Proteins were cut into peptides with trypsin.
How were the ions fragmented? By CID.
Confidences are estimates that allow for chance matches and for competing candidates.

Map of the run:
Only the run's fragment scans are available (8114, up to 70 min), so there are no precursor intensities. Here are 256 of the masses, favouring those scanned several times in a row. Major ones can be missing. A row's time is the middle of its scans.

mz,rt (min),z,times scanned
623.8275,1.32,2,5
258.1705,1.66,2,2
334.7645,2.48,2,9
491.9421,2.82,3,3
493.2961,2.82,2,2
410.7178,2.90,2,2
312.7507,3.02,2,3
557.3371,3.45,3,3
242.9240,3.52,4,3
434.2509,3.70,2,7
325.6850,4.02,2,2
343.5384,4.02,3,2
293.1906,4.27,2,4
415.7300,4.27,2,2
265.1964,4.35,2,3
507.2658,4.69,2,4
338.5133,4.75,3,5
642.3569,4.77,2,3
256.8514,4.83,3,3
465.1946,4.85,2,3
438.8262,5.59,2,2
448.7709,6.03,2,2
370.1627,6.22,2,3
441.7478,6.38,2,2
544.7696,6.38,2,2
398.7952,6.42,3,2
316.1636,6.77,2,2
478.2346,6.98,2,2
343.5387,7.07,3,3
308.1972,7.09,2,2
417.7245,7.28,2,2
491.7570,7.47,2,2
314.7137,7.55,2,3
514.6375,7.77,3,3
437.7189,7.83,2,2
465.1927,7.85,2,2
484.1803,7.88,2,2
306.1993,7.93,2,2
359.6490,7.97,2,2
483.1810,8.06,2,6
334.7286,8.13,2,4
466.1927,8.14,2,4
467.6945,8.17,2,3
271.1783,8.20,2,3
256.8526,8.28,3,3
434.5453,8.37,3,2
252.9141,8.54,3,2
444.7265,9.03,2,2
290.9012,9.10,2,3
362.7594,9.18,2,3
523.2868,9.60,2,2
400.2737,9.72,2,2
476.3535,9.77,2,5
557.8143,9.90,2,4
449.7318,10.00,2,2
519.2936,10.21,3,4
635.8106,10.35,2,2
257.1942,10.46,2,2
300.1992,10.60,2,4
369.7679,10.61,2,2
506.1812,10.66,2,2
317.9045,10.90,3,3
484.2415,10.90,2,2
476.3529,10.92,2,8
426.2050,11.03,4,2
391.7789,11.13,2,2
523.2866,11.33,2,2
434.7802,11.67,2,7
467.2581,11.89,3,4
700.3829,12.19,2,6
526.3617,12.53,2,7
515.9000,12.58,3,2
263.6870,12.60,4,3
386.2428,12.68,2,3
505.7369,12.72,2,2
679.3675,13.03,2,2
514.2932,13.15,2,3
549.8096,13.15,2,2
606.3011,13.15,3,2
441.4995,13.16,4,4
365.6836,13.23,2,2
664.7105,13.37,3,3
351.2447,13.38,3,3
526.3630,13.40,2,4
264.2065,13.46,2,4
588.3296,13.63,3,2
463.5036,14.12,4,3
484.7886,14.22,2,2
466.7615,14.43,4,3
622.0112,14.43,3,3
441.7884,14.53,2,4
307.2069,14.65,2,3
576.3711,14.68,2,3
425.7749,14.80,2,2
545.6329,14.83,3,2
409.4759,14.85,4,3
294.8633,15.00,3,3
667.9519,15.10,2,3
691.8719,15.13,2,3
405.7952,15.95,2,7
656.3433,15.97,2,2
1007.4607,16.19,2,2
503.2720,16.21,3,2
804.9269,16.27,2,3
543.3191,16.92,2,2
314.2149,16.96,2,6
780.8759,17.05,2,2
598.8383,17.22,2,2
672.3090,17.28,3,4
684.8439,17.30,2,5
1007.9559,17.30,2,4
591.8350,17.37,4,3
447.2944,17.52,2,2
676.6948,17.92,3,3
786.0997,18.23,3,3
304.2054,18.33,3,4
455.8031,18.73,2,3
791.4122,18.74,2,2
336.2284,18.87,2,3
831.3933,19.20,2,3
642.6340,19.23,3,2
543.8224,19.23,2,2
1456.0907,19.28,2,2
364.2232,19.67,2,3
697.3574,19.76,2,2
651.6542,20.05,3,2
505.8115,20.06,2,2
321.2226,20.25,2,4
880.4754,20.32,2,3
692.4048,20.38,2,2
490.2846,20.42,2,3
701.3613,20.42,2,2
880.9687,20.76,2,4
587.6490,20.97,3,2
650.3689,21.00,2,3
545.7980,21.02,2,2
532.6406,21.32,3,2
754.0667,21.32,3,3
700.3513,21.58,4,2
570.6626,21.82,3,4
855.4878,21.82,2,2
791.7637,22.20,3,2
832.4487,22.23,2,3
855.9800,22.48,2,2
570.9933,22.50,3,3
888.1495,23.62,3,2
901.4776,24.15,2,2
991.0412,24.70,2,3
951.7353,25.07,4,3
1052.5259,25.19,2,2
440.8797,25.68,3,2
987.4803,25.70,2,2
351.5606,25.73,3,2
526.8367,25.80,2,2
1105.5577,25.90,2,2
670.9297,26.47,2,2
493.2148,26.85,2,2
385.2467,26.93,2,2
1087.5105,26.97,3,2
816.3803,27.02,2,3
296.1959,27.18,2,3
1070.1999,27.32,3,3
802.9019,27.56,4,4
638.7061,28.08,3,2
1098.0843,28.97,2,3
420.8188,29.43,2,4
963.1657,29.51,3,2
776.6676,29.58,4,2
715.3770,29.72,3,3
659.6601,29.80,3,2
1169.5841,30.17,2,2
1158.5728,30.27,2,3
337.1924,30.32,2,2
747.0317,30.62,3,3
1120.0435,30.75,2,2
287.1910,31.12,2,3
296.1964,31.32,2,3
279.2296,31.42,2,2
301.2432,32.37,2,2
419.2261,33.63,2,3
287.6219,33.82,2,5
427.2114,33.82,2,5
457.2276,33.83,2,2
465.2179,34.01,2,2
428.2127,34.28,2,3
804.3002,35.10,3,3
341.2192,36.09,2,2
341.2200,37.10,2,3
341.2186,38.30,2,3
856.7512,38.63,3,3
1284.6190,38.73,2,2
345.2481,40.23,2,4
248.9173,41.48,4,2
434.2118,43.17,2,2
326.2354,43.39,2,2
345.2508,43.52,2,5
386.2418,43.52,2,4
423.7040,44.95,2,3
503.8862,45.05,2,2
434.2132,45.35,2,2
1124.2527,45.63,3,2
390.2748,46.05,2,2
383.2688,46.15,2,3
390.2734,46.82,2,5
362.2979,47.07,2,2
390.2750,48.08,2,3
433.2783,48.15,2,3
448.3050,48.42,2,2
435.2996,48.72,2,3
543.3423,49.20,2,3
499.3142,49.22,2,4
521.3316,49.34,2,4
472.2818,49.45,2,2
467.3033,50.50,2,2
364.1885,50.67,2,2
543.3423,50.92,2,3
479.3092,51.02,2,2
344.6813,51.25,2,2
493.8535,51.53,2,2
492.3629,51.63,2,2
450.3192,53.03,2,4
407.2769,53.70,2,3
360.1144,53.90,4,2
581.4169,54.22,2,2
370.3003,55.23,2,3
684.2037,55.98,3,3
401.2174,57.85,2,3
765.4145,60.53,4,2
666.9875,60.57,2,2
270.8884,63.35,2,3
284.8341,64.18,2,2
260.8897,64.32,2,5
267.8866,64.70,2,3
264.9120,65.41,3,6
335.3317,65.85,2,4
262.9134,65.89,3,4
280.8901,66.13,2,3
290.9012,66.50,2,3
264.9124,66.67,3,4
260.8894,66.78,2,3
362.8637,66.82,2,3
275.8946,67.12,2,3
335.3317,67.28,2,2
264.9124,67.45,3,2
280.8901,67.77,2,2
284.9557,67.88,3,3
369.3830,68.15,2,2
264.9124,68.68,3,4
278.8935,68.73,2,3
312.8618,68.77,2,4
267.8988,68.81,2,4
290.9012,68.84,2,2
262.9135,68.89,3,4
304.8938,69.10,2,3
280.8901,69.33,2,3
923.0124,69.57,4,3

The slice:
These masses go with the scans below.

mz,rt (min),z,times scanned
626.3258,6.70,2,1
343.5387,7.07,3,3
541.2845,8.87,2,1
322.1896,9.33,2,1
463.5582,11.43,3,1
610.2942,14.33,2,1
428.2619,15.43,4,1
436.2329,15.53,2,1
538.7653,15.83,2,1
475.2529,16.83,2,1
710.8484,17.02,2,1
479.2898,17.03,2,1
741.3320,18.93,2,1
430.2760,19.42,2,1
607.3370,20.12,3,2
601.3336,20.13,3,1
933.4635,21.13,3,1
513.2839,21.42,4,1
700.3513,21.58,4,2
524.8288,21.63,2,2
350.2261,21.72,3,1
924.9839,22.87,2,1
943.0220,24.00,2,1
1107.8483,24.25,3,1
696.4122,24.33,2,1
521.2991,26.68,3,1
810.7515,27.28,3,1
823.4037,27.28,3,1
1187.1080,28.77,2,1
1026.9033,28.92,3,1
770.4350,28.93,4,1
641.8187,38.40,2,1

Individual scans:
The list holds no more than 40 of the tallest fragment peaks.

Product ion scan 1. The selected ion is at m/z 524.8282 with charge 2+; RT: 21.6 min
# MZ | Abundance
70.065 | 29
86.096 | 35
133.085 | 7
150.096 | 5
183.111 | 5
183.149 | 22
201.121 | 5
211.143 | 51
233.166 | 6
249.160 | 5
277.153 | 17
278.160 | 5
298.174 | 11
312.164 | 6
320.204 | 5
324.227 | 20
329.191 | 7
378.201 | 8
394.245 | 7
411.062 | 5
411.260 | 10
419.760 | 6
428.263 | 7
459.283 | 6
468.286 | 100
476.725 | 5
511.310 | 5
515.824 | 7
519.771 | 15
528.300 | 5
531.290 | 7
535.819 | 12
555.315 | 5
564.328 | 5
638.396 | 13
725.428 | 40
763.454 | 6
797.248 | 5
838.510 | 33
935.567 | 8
Plausible peptides:
- LPLSLPVGPR: 99%
Peak annotations: 329.191: y3 | 428.263: y4 | 638.396: y6 | 725.428: y7 | 838.510: y8 | 419.760: y8^2 | 935.567: y9 | 468.286: y9^2 | 211.143: b2 | 324.227: b3 | 411.260: b4 | 312.164: y3-NH3 | 459.283: y9-H2O^2 | 183.149: a2 | 515.824: precursor-H2O^2 | 183.111: int(LS-H2O) | 201.121: int(LS) | 298.174: int(PLS) | 70.065: imm(P) | 86.096: imm(L/I)

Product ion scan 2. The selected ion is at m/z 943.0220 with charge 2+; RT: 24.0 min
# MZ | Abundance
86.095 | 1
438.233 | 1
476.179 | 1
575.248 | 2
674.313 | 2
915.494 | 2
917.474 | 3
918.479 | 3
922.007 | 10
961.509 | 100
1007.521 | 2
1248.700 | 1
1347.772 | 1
Plausible peptides:
- HIVSQFIVATNTWLQK: 50%
Peak annotations: 961.509: y8 | 86.095: imm(L/I)

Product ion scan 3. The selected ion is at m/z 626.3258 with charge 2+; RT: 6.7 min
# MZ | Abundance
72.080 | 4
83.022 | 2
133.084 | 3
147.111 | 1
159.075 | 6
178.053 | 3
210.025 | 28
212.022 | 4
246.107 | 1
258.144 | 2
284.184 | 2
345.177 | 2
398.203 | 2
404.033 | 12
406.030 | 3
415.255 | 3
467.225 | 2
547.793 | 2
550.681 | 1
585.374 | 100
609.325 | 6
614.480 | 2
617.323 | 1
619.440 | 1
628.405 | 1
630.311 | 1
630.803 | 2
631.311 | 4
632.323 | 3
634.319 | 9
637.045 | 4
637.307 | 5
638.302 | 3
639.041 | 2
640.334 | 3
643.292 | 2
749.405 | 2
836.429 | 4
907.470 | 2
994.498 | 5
Plausible peptides:
- SAVSASGTTETLK: 90%
Peak annotations: 147.111: y1 | 749.405: y7 | 836.429: y8 | 907.470: y9 | 994.498: y10 | 159.075: b2 | 258.144: b3 | 345.177: b4 | 398.203: b5-H2O | 643.292: b8-H2O | 617.323: precursor-H2O^2 | 72.080: imm(V)

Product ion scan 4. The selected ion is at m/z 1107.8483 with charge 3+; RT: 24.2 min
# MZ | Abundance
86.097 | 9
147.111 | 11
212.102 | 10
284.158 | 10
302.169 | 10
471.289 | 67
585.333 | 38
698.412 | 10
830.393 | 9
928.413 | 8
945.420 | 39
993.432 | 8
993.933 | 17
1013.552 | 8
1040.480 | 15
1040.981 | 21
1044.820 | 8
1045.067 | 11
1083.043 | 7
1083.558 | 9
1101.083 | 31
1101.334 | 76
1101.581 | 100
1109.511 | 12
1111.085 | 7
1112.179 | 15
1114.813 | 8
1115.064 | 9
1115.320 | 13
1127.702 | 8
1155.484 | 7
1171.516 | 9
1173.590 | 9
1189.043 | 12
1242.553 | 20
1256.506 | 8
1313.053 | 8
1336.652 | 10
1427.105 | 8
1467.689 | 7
Plausible peptides:
- KWC(+57.02)QNLDPEAPNLC(+57.02)QMYC(+57.02)SDLLNPNLK: 90%
Peak annotations: 147.111: y1 | 471.289: y4 | 585.333: y5 | 698.412: y6 | 1013.552: y9 | 1173.590: y10 | 1336.652: y11 | 1467.689: y12 | 1040.480: y17^2 | 1189.043: y20^2 | 830.393: b6 | 945.420: b7 | 1171.516: b9 | 1242.553: b10 | 993.432: b16^2 | 212.102: int(PN) | 86.097: imm(L/I) | 993.933: b16^2 M+1 | 1040.981: y17^2 M+1

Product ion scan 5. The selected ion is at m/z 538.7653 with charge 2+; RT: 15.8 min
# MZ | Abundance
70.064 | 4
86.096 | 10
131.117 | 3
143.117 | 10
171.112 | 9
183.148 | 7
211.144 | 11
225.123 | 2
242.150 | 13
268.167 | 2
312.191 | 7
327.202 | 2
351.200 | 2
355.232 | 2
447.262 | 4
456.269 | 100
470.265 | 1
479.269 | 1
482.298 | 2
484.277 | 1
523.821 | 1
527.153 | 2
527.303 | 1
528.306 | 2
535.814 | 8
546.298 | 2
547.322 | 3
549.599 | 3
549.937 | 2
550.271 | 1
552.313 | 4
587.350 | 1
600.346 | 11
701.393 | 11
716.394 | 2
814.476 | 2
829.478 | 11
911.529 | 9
Plausible peptides:
- C(+57.02)PEALFSPR: 60%
Peak annotations: 70.064: imm(P) | 86.096: imm(L/I)

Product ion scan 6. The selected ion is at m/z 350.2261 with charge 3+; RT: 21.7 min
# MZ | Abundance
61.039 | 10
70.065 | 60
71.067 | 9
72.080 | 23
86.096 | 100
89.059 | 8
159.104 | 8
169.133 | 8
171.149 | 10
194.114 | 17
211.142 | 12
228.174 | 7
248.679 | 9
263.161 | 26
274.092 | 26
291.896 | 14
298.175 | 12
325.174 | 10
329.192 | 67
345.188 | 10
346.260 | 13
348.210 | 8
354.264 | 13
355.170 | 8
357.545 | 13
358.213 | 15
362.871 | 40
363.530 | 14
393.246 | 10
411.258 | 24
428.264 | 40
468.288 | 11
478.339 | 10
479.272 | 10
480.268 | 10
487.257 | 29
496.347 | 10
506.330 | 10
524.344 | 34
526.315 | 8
The same neutral mass as scan 1, at another charge and at about the same time. Shared peaks include scan 1's b2, b4, y3, y4 and y9^2.
Plausible peptides:
- LPLSLPVGPR: 90%
Peak annotations: 329.192: y3 | 428.264: y4 | 263.161: y5^2 | 468.288: y9^2 | 211.142: b2 | 411.258: b4 | 524.344: b5 | 393.246: b4-H2O | 506.330: b5-H2O | 496.347: a5 | 298.175: int(PLS) | 70.065: imm(P) | 72.080: imm(V) | 86.096: imm(L/I) | 71.067: imm(P) M+1

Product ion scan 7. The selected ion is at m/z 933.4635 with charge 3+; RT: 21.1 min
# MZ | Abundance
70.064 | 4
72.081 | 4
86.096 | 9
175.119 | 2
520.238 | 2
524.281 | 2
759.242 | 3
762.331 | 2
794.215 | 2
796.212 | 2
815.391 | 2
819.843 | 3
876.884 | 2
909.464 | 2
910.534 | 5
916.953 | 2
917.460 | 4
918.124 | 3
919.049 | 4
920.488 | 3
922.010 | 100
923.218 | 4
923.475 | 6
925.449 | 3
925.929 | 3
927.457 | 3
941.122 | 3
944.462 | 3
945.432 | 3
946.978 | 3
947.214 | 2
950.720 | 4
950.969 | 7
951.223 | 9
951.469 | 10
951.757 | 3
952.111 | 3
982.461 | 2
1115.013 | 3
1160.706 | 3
Plausible peptides:
- IIETLQHIVLN(+0.98)NQQDFHDDVSYR: 75%
- IIETLQHIVLNN(+0.98)QQDFHDDVSYR: 5%
The fragments leave the site open.
Peak annotations, taking the likeliest candidate: 175.119: y1 | 524.281: y4 | 762.331: y12^2 | 819.843: y13^2 | 925.929: y15^2 | 982.461: y16^2 | 1115.013: y18^2 | 1160.706: b10 | 927.457: precursor-H2O^3 | 72.081: imm(V) | 86.096: imm(L/I)

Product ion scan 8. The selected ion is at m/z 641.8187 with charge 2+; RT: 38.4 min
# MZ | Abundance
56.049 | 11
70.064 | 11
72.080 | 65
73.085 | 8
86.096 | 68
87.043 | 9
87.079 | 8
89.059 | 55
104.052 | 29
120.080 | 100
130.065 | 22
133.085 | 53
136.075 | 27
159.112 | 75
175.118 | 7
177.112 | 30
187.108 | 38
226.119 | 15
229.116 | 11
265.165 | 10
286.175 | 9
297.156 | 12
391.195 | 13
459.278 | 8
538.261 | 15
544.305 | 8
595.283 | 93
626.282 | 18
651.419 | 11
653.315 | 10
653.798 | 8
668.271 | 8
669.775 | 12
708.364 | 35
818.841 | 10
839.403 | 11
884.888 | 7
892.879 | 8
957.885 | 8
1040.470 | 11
Plausible peptides:
- PGAAFMLGFSER: 99%
Peak annotations: 175.118: y1 | 391.195: y3 | 538.261: y4 | 595.283: y5 | 708.364: y6 | 839.403: y7 | 226.119: b3 | 297.156: b4 | 1040.470: y9-NH3 | 70.064: imm(P) | 86.096: imm(L/I) | 104.052: imm(M) | 120.080: imm(F)

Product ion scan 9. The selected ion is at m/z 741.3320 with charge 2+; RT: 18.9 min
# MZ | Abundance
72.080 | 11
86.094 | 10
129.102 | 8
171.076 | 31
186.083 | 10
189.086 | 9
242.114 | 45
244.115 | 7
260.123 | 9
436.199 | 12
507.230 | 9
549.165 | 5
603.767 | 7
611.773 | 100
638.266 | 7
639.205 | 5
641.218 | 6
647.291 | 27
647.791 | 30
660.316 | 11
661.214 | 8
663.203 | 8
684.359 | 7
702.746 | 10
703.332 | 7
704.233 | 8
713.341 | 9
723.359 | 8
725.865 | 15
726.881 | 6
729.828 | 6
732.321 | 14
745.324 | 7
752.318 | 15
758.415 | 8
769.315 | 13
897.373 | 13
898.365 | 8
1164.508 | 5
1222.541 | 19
Plausible peptides:
- STAPDLQMMASACR: 99%
Peak annotations: 436.199: y4 | 507.230: y5 | 638.266: y6 | 769.315: y7 | 897.373: y8 | 1222.541: y11 | 611.773: y11^2 | 647.291: y12^2 | 189.086: b2 | 260.123: b3 | 713.341: b7 | 171.076: b2-H2O | 242.114: b3-H2O | 732.321: precursor-H2O^2 | 86.094: imm(L/I) | 647.791: y12^2 M+1

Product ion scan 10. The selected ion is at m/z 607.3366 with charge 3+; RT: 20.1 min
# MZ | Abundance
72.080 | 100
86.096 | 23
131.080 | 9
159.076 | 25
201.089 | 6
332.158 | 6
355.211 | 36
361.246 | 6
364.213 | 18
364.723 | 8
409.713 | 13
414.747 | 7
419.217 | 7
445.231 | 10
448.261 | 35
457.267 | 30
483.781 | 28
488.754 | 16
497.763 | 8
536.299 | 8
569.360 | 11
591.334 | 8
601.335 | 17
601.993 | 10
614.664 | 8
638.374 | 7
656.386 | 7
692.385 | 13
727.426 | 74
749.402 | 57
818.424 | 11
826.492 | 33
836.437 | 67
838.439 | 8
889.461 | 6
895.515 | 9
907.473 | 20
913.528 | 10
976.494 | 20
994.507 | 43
Relative to scan 3, this peptide measures about 568.35 Da heavier. Recurring here: scan 3's y7, y8, y9 and y10. Shifted by that mass: scan 3's b2 to 727.426 (b6 here), b3 to 826.492 (b7 here), b4 to 913.528 (b8 here).
Plausible peptides:
- RWLLSAVSASGTTETLK: 99%
Peak annotations: 361.246: y3 | 591.334: y5 | 692.385: y6 | 749.402: y7 | 836.437: y8 | 907.473: y9 | 994.507: y10 | 497.763: y10^2 | 569.360: b4 | 656.386: b5 | 727.426: b6 | 364.213: b6^2 | 826.492: b7 | 913.528: b8 | 457.267: b8^2 | 536.299: b10^2 | 818.424: y8-H2O | 409.713: y8-H2O^2 | 889.461: y9-H2O | 445.231: y9-H2O^2 | 976.494: y10-H2O | 488.754: y10-H2O^2 | 638.374: b5-H2O | 355.211: b6-H2O^2 | 895.515: b8-H2O | 448.261: b8-H2O^2 | 483.781: b9-H2O^2 | 601.335: precursor-H2O^3 | 131.080: int(SA-CO) | 159.076: int(SA) | 72.080: imm(V) | 86.096: imm(L/I)

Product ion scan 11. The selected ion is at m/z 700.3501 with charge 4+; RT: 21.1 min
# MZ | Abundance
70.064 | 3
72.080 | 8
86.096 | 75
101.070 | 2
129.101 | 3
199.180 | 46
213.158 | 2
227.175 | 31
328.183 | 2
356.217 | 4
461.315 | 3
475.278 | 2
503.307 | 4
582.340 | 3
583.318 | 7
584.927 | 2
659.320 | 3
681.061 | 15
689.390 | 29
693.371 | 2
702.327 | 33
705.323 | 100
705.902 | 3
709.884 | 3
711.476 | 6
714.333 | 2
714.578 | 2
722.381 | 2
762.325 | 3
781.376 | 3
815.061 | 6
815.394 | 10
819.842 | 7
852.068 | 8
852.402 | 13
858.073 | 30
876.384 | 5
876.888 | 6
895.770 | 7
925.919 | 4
Plausible peptides:
- IIETLQHIVLN(+0.98)NQQDFHDDVSYR: 75%
- IIETLQHIVLNN(+0.98)QQDFHDDVSYR: 10%
The fragments leave the site open.
Peak annotations, taking the likeliest candidate: 762.325: y12^2 | 819.842: y13^2 | 876.384: y14^2 | 925.919: y15^2 | 781.376: y19^3 | 815.061: y20^3 | 858.073: y21^3 | 895.770: y22^3 | 227.175: b2 | 356.217: b3 | 199.180: a2 | 213.158: int(IV) | 72.080: imm(V) | 86.096: imm(L/I) | 101.070: imm(Q) | 815.394: y20^3 M+1 | 876.888: y14^2 M+1

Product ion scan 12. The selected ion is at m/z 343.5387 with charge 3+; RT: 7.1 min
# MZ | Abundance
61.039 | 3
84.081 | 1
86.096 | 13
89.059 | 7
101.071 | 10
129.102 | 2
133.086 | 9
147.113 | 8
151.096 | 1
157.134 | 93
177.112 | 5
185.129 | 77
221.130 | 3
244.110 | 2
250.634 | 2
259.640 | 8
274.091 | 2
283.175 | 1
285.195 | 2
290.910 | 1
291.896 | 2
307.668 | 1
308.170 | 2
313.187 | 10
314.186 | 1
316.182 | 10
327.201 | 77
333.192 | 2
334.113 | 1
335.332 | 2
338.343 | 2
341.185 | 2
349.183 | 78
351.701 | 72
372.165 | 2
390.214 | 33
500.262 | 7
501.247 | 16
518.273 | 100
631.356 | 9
Plausible peptides: unknown

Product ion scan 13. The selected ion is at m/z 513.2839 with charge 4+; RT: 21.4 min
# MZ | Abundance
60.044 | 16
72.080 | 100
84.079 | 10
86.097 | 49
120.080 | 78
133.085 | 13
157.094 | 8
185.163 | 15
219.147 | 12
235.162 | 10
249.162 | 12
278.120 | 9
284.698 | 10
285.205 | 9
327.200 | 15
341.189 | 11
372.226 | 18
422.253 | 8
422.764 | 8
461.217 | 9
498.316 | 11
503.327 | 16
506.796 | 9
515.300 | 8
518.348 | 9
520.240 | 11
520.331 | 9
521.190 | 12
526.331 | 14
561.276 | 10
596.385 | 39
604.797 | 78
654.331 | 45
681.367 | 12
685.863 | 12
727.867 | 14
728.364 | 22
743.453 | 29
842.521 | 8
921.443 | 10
Plausible peptides:
- LRVQVFVSSITESDRWK: 90%
Peak annotations: 921.443: y7 | 461.217: y7^2 | 561.276: y9^2 | 604.797: y10^2 | 654.331: y11^2 | 727.867: y12^2 | 249.162: b4^2 | 596.385: b5 | 743.453: b6 | 372.226: b6^2 | 842.521: b7 | 327.200: int(VQV) | 60.044: imm(S) | 72.080: imm(V) | 84.079: imm(K-NH3) | 86.097: imm(L/I) | 120.080: imm(F) | 728.364: y12^2 M+1

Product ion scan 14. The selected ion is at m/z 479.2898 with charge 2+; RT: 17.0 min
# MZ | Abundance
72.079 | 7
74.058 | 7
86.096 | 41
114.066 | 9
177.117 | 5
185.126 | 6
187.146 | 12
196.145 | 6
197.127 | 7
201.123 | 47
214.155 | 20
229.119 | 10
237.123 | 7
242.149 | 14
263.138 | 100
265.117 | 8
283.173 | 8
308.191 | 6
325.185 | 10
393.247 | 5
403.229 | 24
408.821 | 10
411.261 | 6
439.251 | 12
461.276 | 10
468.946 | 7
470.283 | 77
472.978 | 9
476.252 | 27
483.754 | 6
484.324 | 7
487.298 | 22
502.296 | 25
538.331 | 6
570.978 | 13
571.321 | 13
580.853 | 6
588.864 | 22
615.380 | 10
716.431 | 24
Plausible peptides:
- QLTLVEVR: 98%
Peak annotations: 403.229: y3 | 502.296: y4 | 615.380: y5 | 308.191: y5^2 | 716.431: y6 | 242.149: b2 | 325.185: b3-H2O | 439.251: b4-NH3 | 214.155: a2 | 470.283: precursor-H2O^2 | 201.123: int(VE-CO) | 229.119: int(VE) | 72.079: imm(V) | 86.096: imm(L/I)

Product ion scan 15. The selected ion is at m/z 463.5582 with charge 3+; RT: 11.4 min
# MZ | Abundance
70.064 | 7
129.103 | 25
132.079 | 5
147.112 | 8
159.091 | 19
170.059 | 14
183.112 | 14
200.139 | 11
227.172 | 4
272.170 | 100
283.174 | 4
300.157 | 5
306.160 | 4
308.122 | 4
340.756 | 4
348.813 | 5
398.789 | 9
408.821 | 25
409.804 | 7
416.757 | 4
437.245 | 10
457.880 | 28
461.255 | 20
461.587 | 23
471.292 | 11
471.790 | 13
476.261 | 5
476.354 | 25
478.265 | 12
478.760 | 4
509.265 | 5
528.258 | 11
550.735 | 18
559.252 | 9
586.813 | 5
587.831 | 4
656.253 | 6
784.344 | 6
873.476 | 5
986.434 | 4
Plausible peptides: no reliable match

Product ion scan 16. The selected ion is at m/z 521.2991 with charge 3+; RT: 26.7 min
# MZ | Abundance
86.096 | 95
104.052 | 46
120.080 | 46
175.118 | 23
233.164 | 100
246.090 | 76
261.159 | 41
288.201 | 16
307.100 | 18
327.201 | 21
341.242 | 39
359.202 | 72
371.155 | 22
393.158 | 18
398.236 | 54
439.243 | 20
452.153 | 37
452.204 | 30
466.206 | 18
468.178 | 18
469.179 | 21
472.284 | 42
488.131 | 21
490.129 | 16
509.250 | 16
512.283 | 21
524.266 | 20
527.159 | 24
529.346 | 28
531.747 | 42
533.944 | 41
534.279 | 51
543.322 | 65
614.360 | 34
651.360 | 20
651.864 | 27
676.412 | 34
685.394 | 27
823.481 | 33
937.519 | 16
Plausible peptides:
- FLPTFSLAAAALPSR: 99%
Peak annotations: 175.118: y1 | 359.202: y3 | 472.284: y4 | 543.322: y5 | 614.360: y6 | 685.394: y7 | 651.360: y13^2 | 261.159: b2 | 233.164: a2 | 327.201: int(LAAA) | 86.096: imm(L/I) | 120.080: imm(F) | 651.864: y13^2 M+1

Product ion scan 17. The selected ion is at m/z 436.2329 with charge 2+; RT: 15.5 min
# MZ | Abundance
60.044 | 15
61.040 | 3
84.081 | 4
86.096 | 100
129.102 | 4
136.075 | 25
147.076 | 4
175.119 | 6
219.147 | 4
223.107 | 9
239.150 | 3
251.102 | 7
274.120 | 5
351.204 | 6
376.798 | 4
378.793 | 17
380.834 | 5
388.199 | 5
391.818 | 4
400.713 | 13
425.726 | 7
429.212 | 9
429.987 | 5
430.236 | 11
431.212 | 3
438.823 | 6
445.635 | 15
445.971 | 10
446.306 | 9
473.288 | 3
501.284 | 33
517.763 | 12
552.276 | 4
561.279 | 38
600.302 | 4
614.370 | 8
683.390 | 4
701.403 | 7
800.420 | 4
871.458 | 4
Plausible peptides: unidentified

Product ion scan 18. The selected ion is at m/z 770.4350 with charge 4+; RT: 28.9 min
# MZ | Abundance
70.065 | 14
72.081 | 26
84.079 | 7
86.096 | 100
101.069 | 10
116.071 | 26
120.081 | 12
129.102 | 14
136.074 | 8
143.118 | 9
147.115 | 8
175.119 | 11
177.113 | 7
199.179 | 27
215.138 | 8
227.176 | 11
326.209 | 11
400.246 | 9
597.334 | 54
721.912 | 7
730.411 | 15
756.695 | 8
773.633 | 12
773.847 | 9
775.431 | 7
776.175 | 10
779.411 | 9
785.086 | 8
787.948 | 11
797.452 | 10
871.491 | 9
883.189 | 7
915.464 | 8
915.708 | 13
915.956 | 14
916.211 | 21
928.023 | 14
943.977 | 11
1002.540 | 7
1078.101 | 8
Plausible peptides:
- IAWKDPKTVQGYLIQILADQSLPPEVR: 60%
Peak annotations: 175.119: y1 | 597.334: y5 | 797.452: y7 | 871.491: b15^2 | 928.023: b16^2 | 199.179: int(LI-CO) | 227.176: int(LI) | 70.065: imm(P) | 72.081: imm(V) | 86.096: imm(L/I) | 101.069: imm(Q) | 136.074: imm(Y)

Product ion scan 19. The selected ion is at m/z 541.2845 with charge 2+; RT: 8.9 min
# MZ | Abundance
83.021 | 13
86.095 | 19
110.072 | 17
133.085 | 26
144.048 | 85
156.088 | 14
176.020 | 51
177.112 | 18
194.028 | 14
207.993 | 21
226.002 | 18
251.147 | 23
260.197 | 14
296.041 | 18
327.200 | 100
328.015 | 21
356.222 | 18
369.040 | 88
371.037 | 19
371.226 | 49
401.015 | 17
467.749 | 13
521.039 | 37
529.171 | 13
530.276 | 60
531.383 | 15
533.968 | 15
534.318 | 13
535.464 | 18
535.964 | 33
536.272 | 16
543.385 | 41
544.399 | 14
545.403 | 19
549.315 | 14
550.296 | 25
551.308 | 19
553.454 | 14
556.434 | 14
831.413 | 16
Plausible peptides: no reliable match

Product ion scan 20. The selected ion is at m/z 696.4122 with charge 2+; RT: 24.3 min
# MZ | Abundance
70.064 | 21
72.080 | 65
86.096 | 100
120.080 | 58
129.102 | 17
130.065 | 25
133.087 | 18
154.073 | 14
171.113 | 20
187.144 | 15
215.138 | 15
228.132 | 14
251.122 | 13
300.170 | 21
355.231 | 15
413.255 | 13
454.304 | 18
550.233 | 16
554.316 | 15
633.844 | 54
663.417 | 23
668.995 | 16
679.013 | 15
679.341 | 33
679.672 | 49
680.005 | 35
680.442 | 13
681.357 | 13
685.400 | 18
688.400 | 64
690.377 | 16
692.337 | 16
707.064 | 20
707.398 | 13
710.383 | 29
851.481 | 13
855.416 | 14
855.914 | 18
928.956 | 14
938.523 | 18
Plausible peptides:
- VAVALSDLVIYTK: 90%
Peak annotations: 851.481: y7 | 938.523: y8 | 171.113: b2 | 454.304: b5 | 129.102: y1-H2O | 72.080: imm(V) | 86.096: imm(L/I)

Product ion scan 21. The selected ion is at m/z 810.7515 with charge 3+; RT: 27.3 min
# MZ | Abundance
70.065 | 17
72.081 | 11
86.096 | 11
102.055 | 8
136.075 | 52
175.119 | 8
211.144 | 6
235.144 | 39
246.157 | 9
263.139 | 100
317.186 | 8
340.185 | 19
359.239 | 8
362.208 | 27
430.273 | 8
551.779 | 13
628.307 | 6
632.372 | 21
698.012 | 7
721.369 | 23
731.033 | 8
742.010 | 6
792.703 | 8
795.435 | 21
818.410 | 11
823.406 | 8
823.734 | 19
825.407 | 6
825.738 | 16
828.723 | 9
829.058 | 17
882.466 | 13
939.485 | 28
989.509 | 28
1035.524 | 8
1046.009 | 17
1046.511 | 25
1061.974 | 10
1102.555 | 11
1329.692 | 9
Plausible peptides:
- YVVPSC(+57.02)LGLPLEYGSYTTALAR: 99%
Peak annotations: 175.119: y1 | 246.157: y2 | 359.239: y3 | 430.273: y4 | 632.372: y6 | 795.435: y7 | 882.466: y8 | 939.485: y9 | 1102.555: y10 | 551.779: y10^2 | 721.369: y13^2 | 263.139: b2 | 362.208: b3 | 989.509: b9 | 235.144: a2 | 211.144: int(LP) | 340.185: int(PLE) | 628.307: int(PSC(+57.02)LGL) | 70.065: imm(P) | 72.081: imm(V) | 86.096: imm(L/I) | 102.055: imm(E) | 136.075: imm(Y)

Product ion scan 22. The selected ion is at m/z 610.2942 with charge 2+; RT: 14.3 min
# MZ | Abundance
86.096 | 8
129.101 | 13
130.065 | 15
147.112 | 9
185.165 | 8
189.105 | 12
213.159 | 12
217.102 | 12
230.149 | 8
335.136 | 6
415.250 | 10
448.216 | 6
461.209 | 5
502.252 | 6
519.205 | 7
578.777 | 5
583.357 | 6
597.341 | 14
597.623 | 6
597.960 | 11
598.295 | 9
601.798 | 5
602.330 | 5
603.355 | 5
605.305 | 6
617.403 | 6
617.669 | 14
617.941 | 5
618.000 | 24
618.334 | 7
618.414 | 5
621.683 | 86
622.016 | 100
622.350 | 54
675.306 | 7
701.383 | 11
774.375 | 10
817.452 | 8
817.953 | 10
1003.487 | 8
Plausible peptides:
- CIGNMGEPASLK: 35%
Peak annotations: 147.112: y1 | 701.383: y7 | 1003.487: y10 | 502.252: y10^2 | 217.102: b2 | 519.205: b5 | 129.101: y1-H2O | 189.105: a2 | 86.096: imm(L/I)

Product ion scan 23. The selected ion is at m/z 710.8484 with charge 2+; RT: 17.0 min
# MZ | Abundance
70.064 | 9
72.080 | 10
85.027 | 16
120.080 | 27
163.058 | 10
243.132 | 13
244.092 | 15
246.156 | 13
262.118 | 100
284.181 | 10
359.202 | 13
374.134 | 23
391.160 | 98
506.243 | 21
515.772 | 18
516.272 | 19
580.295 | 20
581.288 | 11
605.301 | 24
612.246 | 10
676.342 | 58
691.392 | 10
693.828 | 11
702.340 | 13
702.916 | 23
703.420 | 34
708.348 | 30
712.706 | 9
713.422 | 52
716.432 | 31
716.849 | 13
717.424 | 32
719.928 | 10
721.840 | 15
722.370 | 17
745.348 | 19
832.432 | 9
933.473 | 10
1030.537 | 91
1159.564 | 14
Plausible peptides:
- FNEPTGVAVMEAR: 99%
Peak annotations: 246.156: y2 | 506.243: y4 | 605.301: y5 | 676.342: y6 | 832.432: y8 | 933.473: y9 | 1030.537: y10 | 515.772: y10^2 | 1159.564: y11 | 580.295: y11^2 | 262.118: b2 | 391.160: b3 | 745.348: b7 | 374.134: b3-NH3 | 702.340: precursor-NH3^2 | 244.092: int(NE) | 70.064: imm(P) | 72.080: imm(V) | 120.080: imm(F) | 516.272: y10^2 M+1

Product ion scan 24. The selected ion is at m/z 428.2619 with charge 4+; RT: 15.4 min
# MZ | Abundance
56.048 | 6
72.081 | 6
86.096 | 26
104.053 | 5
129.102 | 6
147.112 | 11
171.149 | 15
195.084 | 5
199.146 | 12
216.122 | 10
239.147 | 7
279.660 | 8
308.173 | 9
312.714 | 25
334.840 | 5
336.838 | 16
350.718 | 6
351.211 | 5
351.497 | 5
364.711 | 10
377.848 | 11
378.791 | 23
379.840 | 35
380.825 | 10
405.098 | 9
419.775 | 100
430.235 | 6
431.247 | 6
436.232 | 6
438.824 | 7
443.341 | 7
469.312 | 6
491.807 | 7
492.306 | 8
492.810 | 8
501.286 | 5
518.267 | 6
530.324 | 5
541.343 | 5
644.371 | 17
Plausible peptides:
- GHILHGLPGKGLAAAGLK: 90%
Peak annotations: 147.112: y1 | 530.324: y6 | 350.718: y8^2 | 491.807: y11^2 | 195.084: b2 | 308.173: b3 | 279.660: b5^2 | 364.711: b7^2 | 129.102: y1-H2O | 86.096: imm(L/I) | 492.306: y11^2 M+1 | 492.810: y11^2 M+2

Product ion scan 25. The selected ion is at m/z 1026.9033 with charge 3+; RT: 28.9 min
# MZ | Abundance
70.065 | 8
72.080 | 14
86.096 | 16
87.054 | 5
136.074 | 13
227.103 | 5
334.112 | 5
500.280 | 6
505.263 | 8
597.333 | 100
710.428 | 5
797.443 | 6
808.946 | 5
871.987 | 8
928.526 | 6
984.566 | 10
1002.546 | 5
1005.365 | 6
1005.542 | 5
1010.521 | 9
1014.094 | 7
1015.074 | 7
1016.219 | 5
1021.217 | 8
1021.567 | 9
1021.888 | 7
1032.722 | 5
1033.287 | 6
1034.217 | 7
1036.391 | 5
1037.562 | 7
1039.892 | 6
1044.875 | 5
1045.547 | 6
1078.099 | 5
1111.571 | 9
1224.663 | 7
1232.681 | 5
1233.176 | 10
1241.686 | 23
Plausible peptides:
- IAWKDPKTVQGYLIQILADQSLPPEVR: 90%
Peak annotations: 500.280: y4 | 597.333: y5 | 797.443: y7 | 1111.571: y10 | 1233.176: y22^2 | 1224.663: b11 | 984.566: b17^2 | 1241.686: b22^2 | 1232.681: b22-H2O^2 | 1021.217: precursor-NH3^3 | 227.103: int(PE) | 70.065: imm(P) | 72.080: imm(V) | 86.096: imm(L/I) | 136.074: imm(Y)

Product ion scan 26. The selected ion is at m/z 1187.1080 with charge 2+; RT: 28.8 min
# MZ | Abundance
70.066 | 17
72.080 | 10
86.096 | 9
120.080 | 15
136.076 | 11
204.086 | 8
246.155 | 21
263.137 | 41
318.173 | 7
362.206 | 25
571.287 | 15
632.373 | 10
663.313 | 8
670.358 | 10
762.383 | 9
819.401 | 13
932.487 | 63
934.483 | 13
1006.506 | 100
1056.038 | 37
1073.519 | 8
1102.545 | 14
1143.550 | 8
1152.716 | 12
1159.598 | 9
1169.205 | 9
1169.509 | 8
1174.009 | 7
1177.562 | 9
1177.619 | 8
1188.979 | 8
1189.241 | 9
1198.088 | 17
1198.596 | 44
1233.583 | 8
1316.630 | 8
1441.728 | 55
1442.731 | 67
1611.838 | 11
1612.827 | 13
Relative to scan 21, this peptide measures about 57.03 Da lighter. Recurring here: scan 21's b2, b3, y2, y6 and y10. Moved by the same mass: that scan's b9 to 932.487.
Plausible peptides:
- YVVPSCLGLPLEYGSYTTALAR: 90%
Peak annotations: 246.155: y2 | 632.373: y6 | 1102.545: y10 | 1441.728: y13 | 1611.838: y15 | 1006.506: y19^2 | 1056.038: y20^2 | 263.137: b2 | 362.206: b3 | 762.383: b7 | 819.401: b8 | 932.487: b9 | 571.287: int(PSCLGL) | 70.066: imm(P) | 72.080: imm(V) | 86.096: imm(L/I) | 136.076: imm(Y) | 1442.731: y13 M+1

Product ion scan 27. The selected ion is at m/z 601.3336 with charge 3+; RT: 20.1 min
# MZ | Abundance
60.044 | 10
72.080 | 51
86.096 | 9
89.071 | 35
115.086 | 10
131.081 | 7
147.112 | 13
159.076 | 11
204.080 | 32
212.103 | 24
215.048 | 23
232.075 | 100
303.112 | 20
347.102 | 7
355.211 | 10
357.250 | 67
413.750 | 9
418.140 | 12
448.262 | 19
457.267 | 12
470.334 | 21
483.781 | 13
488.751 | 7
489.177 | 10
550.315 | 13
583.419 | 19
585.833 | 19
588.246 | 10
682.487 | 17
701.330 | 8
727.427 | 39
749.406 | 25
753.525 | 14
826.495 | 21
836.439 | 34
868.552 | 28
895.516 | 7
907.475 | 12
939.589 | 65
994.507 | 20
Plausible peptides:
- RWLLSAVS(-18.01)ASGTTETLK: 40%
Peak annotations: 147.112: y1 | 749.406: y7 | 836.439: y8 | 907.475: y9 | 488.751: y10^2 | 727.427: b6 | 826.495: b7 | 413.750: b7^2 | 895.516: b8 | 448.262: b8^2 | 483.781: b9^2 | 355.211: b6-H2O^2 | 60.044: imm(S) | 72.080: imm(V) | 86.096: imm(L/I)

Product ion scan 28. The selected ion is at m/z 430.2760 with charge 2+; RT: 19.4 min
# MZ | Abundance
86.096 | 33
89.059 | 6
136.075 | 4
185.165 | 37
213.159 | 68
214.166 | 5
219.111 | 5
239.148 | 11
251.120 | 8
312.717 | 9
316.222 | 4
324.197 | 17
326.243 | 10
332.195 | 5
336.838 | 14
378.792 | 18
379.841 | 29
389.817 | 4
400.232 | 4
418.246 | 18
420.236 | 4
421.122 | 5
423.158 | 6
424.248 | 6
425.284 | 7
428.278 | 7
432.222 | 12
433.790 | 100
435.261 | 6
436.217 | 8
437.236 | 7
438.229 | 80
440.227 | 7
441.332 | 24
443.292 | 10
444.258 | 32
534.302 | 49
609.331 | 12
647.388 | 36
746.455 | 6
Plausible peptides:
- LVLPYVR: 85%
Peak annotations: 534.302: y4 | 647.388: y5 | 324.197: y5^2 | 746.455: y6 | 213.159: b2 | 326.243: b3 | 185.165: a2 | 86.096: imm(L/I) | 136.075: imm(Y)

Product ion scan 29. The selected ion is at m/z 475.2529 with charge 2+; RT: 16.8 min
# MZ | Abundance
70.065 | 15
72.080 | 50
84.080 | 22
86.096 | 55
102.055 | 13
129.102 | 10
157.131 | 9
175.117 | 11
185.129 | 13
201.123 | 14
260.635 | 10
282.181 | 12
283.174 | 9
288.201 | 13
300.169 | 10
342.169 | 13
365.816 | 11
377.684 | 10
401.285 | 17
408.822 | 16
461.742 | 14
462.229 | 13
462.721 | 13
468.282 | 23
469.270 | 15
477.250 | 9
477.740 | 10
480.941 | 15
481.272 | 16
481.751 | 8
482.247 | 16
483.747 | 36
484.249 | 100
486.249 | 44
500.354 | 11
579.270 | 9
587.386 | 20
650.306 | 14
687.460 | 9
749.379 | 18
Plausible peptides:
- VTVASWMR: 80%
Peak annotations: 175.117: y1 | 579.270: y4 | 650.306: y5 | 749.379: y6 | 201.123: b2 | 282.181: b3-H2O | 72.080: imm(V)

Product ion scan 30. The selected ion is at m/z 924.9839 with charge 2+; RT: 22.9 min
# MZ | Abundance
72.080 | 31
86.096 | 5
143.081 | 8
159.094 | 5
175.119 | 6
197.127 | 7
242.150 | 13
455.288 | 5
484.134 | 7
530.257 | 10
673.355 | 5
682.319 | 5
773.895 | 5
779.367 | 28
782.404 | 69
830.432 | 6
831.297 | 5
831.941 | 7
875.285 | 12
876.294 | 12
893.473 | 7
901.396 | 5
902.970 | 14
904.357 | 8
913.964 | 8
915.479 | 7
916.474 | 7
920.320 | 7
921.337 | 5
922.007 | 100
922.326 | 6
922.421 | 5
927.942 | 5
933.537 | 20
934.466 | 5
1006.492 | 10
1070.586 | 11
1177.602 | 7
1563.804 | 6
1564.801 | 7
Plausible peptides:
- LVIESMGINIPSQEYR: 90%
Peak annotations: 175.119: y1 | 682.319: y5 | 779.367: y6 | 1006.492: y8 | 455.288: b4 | 673.355: b6 | 1070.586: b10 | 916.474: precursor-NH3^2 | 72.080: imm(V) | 86.096: imm(L/I)

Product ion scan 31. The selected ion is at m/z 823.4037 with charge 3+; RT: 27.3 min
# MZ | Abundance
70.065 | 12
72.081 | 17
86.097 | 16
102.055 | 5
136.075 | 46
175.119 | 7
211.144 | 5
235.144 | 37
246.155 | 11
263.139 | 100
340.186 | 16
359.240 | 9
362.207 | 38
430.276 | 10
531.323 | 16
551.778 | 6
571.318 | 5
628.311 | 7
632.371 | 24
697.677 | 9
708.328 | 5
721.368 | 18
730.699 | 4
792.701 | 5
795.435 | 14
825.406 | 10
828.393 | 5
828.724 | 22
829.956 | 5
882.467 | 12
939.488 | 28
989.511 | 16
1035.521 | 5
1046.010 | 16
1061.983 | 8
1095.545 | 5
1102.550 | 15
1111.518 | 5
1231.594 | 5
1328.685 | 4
Plausible peptides: no reliable match

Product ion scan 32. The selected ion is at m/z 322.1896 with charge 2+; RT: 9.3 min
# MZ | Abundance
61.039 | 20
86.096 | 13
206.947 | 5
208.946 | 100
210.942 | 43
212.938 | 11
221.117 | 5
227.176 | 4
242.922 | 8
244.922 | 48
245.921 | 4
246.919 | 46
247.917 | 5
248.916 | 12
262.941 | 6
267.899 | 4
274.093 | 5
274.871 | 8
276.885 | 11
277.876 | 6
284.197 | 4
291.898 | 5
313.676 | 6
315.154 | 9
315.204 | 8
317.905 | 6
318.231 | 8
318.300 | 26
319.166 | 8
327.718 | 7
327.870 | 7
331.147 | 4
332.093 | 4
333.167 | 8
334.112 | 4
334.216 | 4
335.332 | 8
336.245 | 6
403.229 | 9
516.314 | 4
Plausible peptides: no confident match

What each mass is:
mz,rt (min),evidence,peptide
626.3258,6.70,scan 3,SAVSASGTTETLK
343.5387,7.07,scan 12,unknown
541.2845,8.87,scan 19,unknown
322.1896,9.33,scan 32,unknown
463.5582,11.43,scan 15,unknown
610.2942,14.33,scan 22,CIGNMGEPASLK (only a guess)
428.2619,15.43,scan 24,GHILHGLPGKGLAAAGLK
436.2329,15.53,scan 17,unknown
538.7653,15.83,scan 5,C(+57.02)PEALFSPR (uncertain)
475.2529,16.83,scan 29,VTVASWMR (uncertain)
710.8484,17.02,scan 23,FNEPTGVAVMEAR
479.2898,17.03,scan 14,QLTLVEVR
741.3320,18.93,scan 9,STAPDLQMMASACR
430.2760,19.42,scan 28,LVLPYVR
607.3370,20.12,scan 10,RWLLSAVSASGTTETLK
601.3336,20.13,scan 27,RWLLSAVS(-18.01)ASGTTETLK (only a guess)
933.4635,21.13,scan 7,IIETLQHIVLN(+0.98)NQQDFHDDVSYR (site uncertain)
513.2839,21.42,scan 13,LRVQVFVSSITESDRWK
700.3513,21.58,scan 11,IIETLQHIVLN(+0.98)NQQDFHDDVSYR (site uncertain)
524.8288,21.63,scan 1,LPLSLPVGPR
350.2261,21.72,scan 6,LPLSLPVGPR
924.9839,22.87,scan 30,LVIESMGINIPSQEYR
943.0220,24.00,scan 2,HIVSQFIVATNTWLQK (uncertain)
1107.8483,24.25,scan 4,KWC(+57.02)QNLDPEAPNLC(+57.02)QMYC(+57.02)SDLLNPNLK
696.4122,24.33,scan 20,VAVALSDLVIYTK
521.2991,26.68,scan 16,FLPTFSLAAAALPSR
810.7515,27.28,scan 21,YVVPSC(+57.02)LGLPLEYGSYTTALAR
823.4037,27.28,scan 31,unknown
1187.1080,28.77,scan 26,YVVPSCLGLPLEYGSYTTALAR
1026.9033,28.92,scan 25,IAWKDPKTVQGYLIQILADQSLPPEVR
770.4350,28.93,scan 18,IAWKDPKTVQGYLIQILADQSLPPEVR (uncertain)
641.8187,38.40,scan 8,PGAAFMLGFSER